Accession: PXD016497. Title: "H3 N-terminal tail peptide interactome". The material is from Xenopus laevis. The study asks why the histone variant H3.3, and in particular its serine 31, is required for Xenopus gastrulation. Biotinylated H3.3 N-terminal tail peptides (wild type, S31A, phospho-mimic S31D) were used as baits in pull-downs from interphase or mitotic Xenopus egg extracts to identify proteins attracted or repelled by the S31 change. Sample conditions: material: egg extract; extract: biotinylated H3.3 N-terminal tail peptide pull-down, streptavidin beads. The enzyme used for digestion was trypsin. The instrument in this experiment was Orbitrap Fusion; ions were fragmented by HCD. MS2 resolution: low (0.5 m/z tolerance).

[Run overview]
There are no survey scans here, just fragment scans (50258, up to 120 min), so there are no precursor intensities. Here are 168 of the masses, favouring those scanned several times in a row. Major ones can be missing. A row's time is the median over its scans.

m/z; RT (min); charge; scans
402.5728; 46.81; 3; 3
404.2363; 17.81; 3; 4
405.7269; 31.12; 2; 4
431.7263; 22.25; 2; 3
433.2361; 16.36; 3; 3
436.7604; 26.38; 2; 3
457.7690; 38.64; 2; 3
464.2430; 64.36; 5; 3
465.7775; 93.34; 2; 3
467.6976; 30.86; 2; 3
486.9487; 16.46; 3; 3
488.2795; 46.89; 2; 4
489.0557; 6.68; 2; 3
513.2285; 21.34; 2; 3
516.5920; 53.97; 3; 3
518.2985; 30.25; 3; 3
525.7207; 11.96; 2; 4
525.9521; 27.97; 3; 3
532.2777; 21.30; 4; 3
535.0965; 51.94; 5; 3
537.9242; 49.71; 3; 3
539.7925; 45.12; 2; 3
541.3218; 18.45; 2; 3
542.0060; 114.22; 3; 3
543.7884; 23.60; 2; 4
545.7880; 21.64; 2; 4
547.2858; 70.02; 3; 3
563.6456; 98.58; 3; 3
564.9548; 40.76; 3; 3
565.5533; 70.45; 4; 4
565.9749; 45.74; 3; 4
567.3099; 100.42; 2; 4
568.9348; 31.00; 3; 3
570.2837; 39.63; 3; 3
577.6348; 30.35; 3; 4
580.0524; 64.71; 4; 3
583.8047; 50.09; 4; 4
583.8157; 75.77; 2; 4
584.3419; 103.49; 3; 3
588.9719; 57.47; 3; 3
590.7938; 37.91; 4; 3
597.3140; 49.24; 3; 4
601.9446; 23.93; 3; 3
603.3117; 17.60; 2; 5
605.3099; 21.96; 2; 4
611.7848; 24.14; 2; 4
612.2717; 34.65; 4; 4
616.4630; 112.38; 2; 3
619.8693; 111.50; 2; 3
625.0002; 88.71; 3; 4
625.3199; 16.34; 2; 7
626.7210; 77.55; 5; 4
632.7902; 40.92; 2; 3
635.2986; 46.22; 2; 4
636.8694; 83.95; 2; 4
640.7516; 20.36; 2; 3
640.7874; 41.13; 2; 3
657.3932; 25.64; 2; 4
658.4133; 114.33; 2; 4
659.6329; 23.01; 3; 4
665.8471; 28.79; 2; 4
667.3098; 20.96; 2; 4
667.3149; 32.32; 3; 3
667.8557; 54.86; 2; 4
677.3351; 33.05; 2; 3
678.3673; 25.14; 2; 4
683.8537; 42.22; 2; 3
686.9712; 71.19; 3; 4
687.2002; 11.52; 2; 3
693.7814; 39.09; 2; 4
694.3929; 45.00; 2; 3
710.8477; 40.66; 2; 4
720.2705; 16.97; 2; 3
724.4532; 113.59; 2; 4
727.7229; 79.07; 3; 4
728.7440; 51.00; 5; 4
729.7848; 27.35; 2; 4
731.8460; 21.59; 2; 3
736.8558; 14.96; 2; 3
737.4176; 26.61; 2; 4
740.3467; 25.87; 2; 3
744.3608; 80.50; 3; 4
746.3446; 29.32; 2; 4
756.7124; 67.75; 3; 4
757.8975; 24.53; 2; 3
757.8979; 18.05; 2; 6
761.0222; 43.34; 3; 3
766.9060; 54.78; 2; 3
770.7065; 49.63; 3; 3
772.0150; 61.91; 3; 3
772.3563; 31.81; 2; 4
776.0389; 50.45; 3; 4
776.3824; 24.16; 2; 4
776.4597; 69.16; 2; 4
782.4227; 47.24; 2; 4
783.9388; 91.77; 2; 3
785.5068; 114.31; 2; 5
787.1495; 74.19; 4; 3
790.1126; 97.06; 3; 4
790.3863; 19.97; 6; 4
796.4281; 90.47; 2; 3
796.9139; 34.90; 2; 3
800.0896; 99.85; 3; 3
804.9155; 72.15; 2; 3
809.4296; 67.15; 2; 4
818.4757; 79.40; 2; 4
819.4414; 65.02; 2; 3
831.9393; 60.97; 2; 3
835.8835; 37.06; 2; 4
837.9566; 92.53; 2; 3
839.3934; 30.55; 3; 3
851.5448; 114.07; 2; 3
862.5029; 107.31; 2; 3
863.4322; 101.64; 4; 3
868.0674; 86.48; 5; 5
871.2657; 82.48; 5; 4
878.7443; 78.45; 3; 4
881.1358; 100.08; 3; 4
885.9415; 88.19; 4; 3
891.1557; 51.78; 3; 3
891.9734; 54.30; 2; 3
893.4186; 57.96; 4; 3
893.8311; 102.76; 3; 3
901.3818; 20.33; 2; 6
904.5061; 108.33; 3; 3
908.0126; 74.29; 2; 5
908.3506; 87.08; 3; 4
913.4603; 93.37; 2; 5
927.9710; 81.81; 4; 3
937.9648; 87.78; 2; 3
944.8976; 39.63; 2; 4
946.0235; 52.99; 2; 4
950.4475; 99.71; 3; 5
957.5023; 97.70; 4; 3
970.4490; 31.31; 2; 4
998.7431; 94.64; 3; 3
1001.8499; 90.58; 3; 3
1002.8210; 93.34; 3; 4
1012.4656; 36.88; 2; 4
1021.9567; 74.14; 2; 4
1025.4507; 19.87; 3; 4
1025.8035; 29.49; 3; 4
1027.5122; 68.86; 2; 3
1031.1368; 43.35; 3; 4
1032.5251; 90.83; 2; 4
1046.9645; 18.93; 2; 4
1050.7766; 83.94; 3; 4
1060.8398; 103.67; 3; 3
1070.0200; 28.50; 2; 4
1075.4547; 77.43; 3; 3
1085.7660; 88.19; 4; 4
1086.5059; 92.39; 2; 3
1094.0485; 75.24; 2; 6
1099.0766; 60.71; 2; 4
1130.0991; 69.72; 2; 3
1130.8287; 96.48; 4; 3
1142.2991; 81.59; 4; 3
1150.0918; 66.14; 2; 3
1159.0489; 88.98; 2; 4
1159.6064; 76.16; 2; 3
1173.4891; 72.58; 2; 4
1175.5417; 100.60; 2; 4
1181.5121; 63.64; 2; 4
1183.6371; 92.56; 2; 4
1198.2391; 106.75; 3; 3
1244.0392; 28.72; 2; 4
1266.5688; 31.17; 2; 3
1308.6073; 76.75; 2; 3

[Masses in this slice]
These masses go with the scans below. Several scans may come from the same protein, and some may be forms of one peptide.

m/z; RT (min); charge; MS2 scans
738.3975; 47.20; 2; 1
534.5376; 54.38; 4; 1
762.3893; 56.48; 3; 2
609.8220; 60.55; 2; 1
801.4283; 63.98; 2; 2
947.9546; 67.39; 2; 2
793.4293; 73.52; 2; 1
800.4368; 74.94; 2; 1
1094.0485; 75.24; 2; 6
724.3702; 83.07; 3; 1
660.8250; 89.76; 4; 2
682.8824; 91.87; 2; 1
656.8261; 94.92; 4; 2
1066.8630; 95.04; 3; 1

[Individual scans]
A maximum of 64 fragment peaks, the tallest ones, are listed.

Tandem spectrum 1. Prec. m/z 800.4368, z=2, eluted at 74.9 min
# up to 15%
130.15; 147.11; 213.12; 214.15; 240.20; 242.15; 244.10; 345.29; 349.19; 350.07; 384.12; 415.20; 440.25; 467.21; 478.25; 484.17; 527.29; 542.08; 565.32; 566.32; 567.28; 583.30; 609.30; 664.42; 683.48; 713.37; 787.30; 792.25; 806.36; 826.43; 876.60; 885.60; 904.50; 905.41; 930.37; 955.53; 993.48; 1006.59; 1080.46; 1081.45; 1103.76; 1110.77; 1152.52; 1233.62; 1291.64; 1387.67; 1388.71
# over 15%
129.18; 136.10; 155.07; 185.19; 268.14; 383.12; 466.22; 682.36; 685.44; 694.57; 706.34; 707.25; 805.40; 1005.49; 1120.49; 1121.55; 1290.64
Top candidate: LVPGLDTVVPMETTK (99%)
From: a variant or close relative of Propionyl-CoA carboxylase beta chain, mitochondrial (pccb.L, Q6P7H8)
Fragment ions:
y1: 147.11
y4: 478.25
y5: 609.30
y6: 706.34
y7: 805.40
y8: 904.50
y9: 1005.49
y10: 1120.49
y11: 1233.62
y12: 1290.64
y13: 1387.67
y13^2+: 694.57
b2: 213.12
y1-H2O: 129.18
y7-H2O: 787.30
y13-H2O^2+: 685.44
b9-H2O: 876.60
a2: 185.19
a6: 567.28
y3 or b4-H2O: 349.19
y6 isotope: 707.25
y7 isotope: 806.36
y9 isotope: 1006.59
y12 isotope: 1291.64
y13 isotope: 1388.71

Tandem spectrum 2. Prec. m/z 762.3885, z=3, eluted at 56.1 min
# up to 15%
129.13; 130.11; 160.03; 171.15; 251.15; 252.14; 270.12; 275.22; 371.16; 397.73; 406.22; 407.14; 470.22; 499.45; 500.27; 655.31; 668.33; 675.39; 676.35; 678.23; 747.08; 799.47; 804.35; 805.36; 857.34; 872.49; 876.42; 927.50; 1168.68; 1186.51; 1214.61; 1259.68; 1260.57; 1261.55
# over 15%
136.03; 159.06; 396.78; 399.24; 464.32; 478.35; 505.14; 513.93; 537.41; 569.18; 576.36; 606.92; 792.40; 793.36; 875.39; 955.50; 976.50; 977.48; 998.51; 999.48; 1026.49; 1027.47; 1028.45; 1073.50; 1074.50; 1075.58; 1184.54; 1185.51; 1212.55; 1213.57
Top candidate: HLRGDVNYAWPTAEVAVMGAK (99%)
From: Propionyl-CoA carboxylase beta chain, mitochondrial (pccb.L, Q6P7H8)
Fragment ions:
y3: 275.22
y4: 406.22
y5: 505.14
y6: 576.36
y7: 675.39
y9: 875.39
y10: 976.50
y11: 1073.50
y11^2+: 537.41
y12: 1259.68
b2: 251.15
b4: 464.32
b6: 678.23
b7: 792.40
b7^2+: 396.78
b8: 955.50
b8^2+: 478.35
b9: 1026.49
b9^2+: 513.93
b10: 1212.55
b10^2+: 606.92
b11^2+: 655.31
y1-H2O: 129.13
y1-NH3: 130.11
y9-H2O: 857.34
a8: 927.50
a9: 998.51
y8 or y15^2+: 804.35
immonium Y: 136.03
immonium W: 159.06
y7 isotope: 676.35
b7 isotope: 793.36
y9 isotope: 876.42
y10 isotope: 977.48
b9 isotope: 1027.47
b10 isotope: 1213.57

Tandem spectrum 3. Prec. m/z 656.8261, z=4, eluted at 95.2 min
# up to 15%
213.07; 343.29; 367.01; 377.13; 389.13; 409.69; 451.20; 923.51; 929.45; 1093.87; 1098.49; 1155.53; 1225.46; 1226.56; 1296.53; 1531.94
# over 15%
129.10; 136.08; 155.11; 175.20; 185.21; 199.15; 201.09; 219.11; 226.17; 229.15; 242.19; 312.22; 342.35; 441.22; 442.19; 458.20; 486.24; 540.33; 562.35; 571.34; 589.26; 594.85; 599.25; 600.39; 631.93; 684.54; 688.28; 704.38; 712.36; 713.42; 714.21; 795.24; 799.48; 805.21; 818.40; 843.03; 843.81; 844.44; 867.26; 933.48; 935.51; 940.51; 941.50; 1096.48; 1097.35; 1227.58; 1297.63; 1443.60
Top candidate: ERISLLLDPGSFAEYDMFVEHR (99%)
From: Propionyl-CoA carboxylase beta chain, mitochondrial (pccb.L, Q6P7H8)
Fragment ions:
y1: 175.20
y2: 312.22
y3: 441.22
y4: 540.33
y6: 818.40
y6^2+: 409.69
y7: 933.48
y8: 1096.48
y9: 1225.46
y10: 1296.53
y11: 1443.60
y14^2+: 843.03
y14^3+: 562.35
b4: 486.24
b5: 599.25
b6: 712.36
b8: 940.51
b8-NH3: 923.51
a5: 571.34
immonium Y: 136.08
y3 isotope: 442.19
b5 isotope: 600.39
b6 isotope: 713.42
b8 isotope: 941.50
y8 isotope: 1097.35
y9 isotope: 1226.56

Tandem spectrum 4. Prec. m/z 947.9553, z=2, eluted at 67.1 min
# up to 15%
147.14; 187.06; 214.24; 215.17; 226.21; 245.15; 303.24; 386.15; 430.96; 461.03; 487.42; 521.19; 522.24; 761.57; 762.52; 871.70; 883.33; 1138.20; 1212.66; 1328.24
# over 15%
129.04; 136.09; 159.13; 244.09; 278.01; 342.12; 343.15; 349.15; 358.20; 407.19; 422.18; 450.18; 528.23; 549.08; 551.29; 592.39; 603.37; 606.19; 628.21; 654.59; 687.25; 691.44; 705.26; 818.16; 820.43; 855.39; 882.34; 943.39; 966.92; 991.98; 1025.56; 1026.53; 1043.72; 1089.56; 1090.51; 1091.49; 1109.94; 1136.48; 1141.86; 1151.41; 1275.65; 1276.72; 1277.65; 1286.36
Top candidate: GDVNYAWPTAEVAVM(ox)GAK (99%)
From: Propionyl-CoA carboxylase beta chain, mitochondrial (pccb.L, Q6P7H8)
Fragment ions:
y1: 147.14
y4: 422.18
y5: 521.19
y6: 592.39
y7: 691.44
y8: 820.43
y11: 1089.56
y12: 1275.65
b4: 386.15
y1-H2O: 129.04
a3: 244.09
a4: 358.20
immonium Y: 136.09
immonium W: 159.13

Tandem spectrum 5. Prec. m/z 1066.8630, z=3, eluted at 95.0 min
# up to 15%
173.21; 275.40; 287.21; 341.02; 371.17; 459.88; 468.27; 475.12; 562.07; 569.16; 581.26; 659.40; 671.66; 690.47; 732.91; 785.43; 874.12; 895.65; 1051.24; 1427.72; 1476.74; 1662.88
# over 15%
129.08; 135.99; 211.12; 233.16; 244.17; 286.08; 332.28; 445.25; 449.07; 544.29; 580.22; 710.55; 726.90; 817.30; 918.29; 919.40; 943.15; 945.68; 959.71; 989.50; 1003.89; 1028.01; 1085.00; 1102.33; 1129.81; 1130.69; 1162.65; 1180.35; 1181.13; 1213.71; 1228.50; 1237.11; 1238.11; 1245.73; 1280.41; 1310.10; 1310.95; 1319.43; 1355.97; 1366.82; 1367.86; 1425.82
Top candidate: DTSYLFITGPDVVKSVTNEDVTQEDLGGAK (90%)
From: Propionyl-CoA carboxylase beta chain, mitochondrial (pccb.L, Q6P7H8)
Fragment ions:
y4: 332.28
y5: 445.25
y8: 817.30
y9: 918.29
y9^2+: 459.88
y14: 1476.74
y16: 1662.88
y18^2+: 945.68
y22^2+: 1129.81
y23^2+: 1180.35
y24^2+: 1237.11
y25^2+: 1310.10
y25^3+: 874.12
y26^2+: 1366.82
b5: 580.22
y1-H2O: 129.08
b3-H2O: 286.08
b4-H2O: 449.07
b5-H2O: 562.07
immonium Y: 135.99
y9 isotope: 919.40

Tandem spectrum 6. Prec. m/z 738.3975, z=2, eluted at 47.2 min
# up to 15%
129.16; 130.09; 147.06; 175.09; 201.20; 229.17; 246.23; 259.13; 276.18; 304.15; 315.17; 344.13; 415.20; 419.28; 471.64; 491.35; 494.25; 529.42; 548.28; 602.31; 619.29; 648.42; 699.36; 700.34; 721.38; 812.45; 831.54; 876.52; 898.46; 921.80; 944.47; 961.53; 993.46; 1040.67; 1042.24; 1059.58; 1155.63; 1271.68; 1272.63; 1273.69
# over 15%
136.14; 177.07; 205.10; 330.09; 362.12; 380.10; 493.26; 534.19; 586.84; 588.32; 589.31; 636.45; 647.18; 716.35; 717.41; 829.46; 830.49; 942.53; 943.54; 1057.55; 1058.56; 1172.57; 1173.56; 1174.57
Top candidate: GFVDDIIQPSKTR (99%)
From: Propionyl-CoA carboxylase beta chain, mitochondrial (pccb.L, Q6P7H8)
Fragment ions:
y1: 175.09
y4: 491.35
y5: 588.32
y6: 716.35
y7: 829.46
y7^2+: 415.20
y8: 942.53
y8^2+: 471.64
y9: 1057.55
y9^2+: 529.42
y10: 1172.57
y10^2+: 586.84
y11: 1271.68
y11^2+: 636.45
b2: 205.10
b3: 304.15
b4: 419.28
b5: 534.19
b6: 647.18
y2-NH3: 259.13
y6-NH3: 699.36
y7-NH3: 812.45
y9-NH3: 1040.67
y10-NH3: 1155.63
a2: 177.07
a6: 619.29
a3 or y2: 276.18
y5 isotope: 589.31
y6-NH3 isotope: 700.34
y7 isotope: 830.49

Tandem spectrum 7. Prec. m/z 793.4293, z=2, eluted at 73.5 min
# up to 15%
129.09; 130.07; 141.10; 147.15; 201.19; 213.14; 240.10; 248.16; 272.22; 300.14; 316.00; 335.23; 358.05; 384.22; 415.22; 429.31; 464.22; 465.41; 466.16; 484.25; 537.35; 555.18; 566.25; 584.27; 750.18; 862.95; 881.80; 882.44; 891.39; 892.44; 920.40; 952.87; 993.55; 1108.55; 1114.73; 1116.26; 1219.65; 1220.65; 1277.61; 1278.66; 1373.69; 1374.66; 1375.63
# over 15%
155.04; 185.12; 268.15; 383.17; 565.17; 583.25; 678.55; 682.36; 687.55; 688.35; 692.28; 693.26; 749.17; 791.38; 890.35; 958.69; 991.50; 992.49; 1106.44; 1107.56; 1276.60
Top candidate: LVPGLDTVVPMESTK (99%)
From: Propionyl-CoA carboxylase beta chain, mitochondrial (pccb.L, Q6P7H8)
Fragment ions:
y1: 147.15
y2: 248.16
y3: 335.23
y4: 464.22
y6: 692.28
y7: 791.38
y8: 890.35
y10: 1106.44
y11: 1219.65
y12: 1276.60
y13: 1373.69
y13^2+: 687.55
b2: 213.14
y1-H2O: 129.09
a2: 185.12
y9 or b10: 991.50
y6 isotope: 693.26
y8 isotope: 891.39
y10 isotope: 1107.56
y12 isotope: 1277.61
y13 isotope: 1374.66

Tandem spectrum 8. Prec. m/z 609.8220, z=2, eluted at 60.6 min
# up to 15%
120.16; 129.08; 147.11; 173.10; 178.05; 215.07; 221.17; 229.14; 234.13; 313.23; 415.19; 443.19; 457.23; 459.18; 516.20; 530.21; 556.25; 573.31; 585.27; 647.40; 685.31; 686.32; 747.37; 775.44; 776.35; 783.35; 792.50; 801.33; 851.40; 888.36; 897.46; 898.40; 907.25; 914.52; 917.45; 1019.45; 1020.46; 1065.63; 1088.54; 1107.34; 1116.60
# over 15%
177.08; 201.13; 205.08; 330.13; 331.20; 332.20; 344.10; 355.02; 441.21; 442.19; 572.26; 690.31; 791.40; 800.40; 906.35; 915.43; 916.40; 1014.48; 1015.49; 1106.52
Compared with scan 6, the neutral mass is about 257.15 Da lighter. The peaks in common include that scan's b2 and b6. Moved by the same mass: scan 6's y4 to 234.13 (y2 here), y5 to 331.20 (y3 here), y6 to 459.18 (y4 here), y7 to 572.26 (y5 here), y8 to 685.31 (y6 here).
Top candidate: GFVDDIIQPSK (99%)
From: Propionyl-CoA carboxylase beta chain, mitochondrial (pccb.L, Q6P7H8)
Fragment ions:
y1: 147.11
y2: 234.13
y3: 331.20
y4: 459.18
y5: 572.26
y6: 685.31
y7: 800.40
y8: 915.43
y9: 1014.48
b2: 205.08
b6: 647.40
b8: 888.36
y1-H2O: 129.08
y3-H2O: 313.23
y4-H2O: 441.21
y4-NH3: 442.19
y7-NH3: 783.35
y8-H2O: 897.46
y8-NH3: 898.40
b5-H2O: 516.20
a2: 177.08
immonium F: 120.16
y5 isotope: 573.31
y6 isotope: 686.32
y7 isotope: 801.33
y8 isotope: 916.40
y9 isotope: 1015.49

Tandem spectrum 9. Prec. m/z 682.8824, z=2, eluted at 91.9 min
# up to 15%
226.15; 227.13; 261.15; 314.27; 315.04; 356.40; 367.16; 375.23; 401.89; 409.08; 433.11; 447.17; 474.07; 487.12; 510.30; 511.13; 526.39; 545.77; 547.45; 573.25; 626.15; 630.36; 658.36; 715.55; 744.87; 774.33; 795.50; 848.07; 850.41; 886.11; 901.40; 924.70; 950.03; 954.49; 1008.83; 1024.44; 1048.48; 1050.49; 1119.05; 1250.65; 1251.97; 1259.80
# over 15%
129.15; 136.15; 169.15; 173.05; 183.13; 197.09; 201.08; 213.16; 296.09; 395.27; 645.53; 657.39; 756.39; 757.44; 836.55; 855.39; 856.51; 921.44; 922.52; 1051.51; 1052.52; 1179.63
Top candidate: EALPVVVFTFSR (99%)
From: Helicase SKI2W (skiv2l.L, A0A8J1LGY7)
Fragment ions:
y3: 409.08
y5: 657.39
y6: 756.39
y7: 855.39
y8: 954.49
y9: 1051.51
y9^2+: 526.39
b2: 201.08
b3: 314.27
b2-H2O: 183.13
b3-H2O: 296.09
a2: 173.05
y4 or b5: 510.30
y6 isotope: 757.44
y7 isotope: 856.51
y9 isotope: 1052.52

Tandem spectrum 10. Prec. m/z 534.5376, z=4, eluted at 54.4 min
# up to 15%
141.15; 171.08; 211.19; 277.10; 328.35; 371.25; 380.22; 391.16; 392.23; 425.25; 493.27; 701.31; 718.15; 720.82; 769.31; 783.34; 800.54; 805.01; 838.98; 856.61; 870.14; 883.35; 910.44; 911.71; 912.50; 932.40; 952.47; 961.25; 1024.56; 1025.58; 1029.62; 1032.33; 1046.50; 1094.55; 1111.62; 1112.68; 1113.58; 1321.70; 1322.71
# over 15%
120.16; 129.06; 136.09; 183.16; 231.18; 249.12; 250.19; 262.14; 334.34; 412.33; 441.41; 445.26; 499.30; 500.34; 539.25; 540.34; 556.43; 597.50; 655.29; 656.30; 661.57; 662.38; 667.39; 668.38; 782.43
Top candidate: no reliable match

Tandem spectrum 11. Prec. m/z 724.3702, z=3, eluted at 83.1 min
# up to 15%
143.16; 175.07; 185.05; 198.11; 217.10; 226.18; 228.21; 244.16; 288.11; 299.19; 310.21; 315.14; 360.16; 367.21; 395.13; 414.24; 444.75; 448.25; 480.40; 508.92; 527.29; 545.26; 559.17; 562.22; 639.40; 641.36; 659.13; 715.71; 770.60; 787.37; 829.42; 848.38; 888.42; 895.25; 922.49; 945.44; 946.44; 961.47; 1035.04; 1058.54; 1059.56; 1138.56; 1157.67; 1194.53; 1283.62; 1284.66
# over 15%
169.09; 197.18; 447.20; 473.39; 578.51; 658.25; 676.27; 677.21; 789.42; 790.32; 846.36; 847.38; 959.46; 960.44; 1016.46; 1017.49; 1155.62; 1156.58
Top candidate: IMDQAVMVGAPVIGLNDSGGAR (99%)
From: Propionyl-CoA carboxylase beta chain, mitochondrial (pccb.L, Q6P7H8)
Fragment ions:
y1: 175.07
y5: 447.20
y6: 562.22
y7: 676.27
y9: 846.36
y10: 959.46
y10^2+: 480.40
y11: 1058.54
y12: 1155.62
y12^2+: 578.51
y14: 1283.62
b5: 559.17
b6: 658.25
b8: 888.42
b8^2+: 444.75
b9: 945.44
b9^2+: 473.39
b10: 1016.46
y2-H2O: 228.21
y6-NH3: 545.26
y9-NH3: 829.42
y12-NH3: 1138.56
b6-NH3: 641.36
b12-H2O: 1194.53
a2: 217.10
y4 or b3: 360.16
y8 or b7: 789.42
y5 isotope: 448.25
y7 isotope: 677.21
y9 isotope: 847.38
b9 isotope: 946.44
y10 isotope: 960.44
y14 isotope: 1284.66

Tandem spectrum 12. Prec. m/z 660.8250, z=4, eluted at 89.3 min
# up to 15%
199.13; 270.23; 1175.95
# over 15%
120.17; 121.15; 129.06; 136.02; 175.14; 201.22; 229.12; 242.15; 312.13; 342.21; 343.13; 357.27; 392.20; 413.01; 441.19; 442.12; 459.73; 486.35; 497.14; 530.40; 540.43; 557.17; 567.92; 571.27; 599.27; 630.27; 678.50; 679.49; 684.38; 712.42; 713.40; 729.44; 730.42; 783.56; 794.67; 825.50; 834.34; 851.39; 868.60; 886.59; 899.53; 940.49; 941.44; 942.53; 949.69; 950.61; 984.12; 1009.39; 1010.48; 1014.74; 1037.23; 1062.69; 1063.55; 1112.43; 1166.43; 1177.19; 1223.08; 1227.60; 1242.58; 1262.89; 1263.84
Relative to scan 3, the neutral mass is about 16.00 Da heavier. The peaks in common include that scan's b4, b5, b6, b8, y1, y2, y3 and y4. Shifted by that mass, divided by the ion's charge: scan 3's y6 to 834.34, y8 to 1112.43, y14^3+ to 567.92.
Top candidate: ERISLLLDPGSFAEYDM(ox)FVEHR (99%)
From: Propionyl-CoA carboxylase beta chain, mitochondrial (pccb.L, Q6P7H8)
Fragment ions:
y1: 175.14
y2: 312.13
y3: 441.19
y4: 540.43
y6: 834.34
y8: 1112.43
y14^3+: 567.92
b4: 486.35
b5: 599.27
b6: 712.42
b7: 825.50
b8: 940.49
a5: 571.27
a6: 684.38
immonium F: 120.17
immonium Y: 136.02
b6 isotope: 713.40

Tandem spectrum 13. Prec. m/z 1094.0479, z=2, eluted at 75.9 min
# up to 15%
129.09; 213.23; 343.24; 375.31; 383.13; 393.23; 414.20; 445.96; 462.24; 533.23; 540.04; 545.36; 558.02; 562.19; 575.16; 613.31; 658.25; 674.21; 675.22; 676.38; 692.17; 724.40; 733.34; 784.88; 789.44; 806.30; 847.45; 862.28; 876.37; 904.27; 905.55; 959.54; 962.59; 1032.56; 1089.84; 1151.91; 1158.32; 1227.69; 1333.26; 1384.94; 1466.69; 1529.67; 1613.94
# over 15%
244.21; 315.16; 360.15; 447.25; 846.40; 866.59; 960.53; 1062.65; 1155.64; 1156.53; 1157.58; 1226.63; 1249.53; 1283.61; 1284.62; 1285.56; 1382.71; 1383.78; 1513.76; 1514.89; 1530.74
Against scan 11, the neutral mass is about 15.99 Da heavier. Shared peaks include scan 11's y5, y6, y7, y9, y10, y12 and y14. Moved by the same mass: scan 11's b5 to 575.16, b6 to 674.21, b8 to 904.27, b10 to 1032.56.
Top candidate: IM(ox)DQAVMVGAPVIGLNDSGGAR (98%)
From: Propionyl-CoA carboxylase beta chain, mitochondrial (pccb.L, Q6P7H8)
Fragment ions:
y4: 360.15
y5: 447.25
y6: 562.19
y7: 676.38
y8: 789.44
y9: 846.40
y10: 959.54
y12: 1155.64
y13: 1226.63
y14: 1283.61
y15: 1382.71
y16: 1513.76
b5: 575.16
b6: 674.21
b8: 904.27
b10: 1032.56
y4-NH3: 343.24
y7-H2O: 658.25
a8: 876.37
y9 isotope: 847.45
y12 isotope: 1156.53
y13 isotope: 1227.69
y14 isotope: 1284.62
y15 isotope: 1383.78
y16 isotope: 1514.89

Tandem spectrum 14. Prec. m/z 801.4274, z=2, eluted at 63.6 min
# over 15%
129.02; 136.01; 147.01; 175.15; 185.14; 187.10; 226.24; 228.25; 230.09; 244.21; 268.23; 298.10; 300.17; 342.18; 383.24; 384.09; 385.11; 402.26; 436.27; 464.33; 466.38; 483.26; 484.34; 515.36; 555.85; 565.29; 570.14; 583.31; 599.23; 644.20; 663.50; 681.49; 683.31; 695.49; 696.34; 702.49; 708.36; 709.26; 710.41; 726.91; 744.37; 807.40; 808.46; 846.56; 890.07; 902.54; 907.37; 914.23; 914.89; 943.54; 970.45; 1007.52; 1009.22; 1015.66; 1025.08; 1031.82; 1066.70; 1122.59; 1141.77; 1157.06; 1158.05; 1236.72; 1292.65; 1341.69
Relative to scan 7, the neutral mass is about 16.00 Da heavier. Recurring here: scan 7's y1 and y4. Moved by the same mass, divided by the ion's charge: scan 7's y6 to 708.36, y7 to 807.40, y10 to 1122.59, y12 to 1292.65, y13^2+ to 695.49.
Top candidate: LVPGLDTVVPM(ox)ESTK (99%)
From: Propionyl-CoA carboxylase beta chain, mitochondrial (pccb.L, Q6P7H8)
Fragment ions:
y1: 147.01
y4: 464.33
y6: 708.36
y7: 807.40
y9: 1007.52
y10: 1122.59
y12: 1292.65
y13^2+: 695.49
b7: 696.34
a2: 185.14
y7 isotope: 808.46

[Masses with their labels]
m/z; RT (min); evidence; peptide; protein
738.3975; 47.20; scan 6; GFVDDIIQPSKTR; pccb.L
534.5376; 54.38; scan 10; not assigned; -
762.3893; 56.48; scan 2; HLRGDVNYAWPTAEVAVMGAK; pccb.L
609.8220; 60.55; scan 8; GFVDDIIQPSK; pccb.L
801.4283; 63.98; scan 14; LVPGLDTVVPM(ox)ESTK; pccb.L
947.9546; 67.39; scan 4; GDVNYAWPTAEVAVM(ox)GAK; pccb.L
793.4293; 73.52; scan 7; LVPGLDTVVPMESTK; pccb.L
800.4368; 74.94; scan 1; LVPGLDTVVPMETTK; a variant or close relative of pccb.L
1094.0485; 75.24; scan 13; IM(ox)DQAVMVGAPVIGLNDSGGAR; pccb.L
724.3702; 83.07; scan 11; IMDQAVMVGAPVIGLNDSGGAR; pccb.L
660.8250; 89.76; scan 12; ERISLLLDPGSFAEYDM(ox)FVEHR; pccb.L
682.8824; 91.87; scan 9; EALPVVVFTFSR; skiv2l.L
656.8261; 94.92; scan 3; ERISLLLDPGSFAEYDMFVEHR; pccb.L
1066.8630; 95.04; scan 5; DTSYLFITGPDVVKSVTNEDVTQEDLGGAK; pccb.L

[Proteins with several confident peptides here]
- Scans 1, 2, 3, 4, 5, 6, 7, 8, 11, 12, 13 and 14: 9 peptides of Propionyl-CoA carboxylase beta chain, mitochondrial (pccb.L, Q6P7H8) or of its close relatives.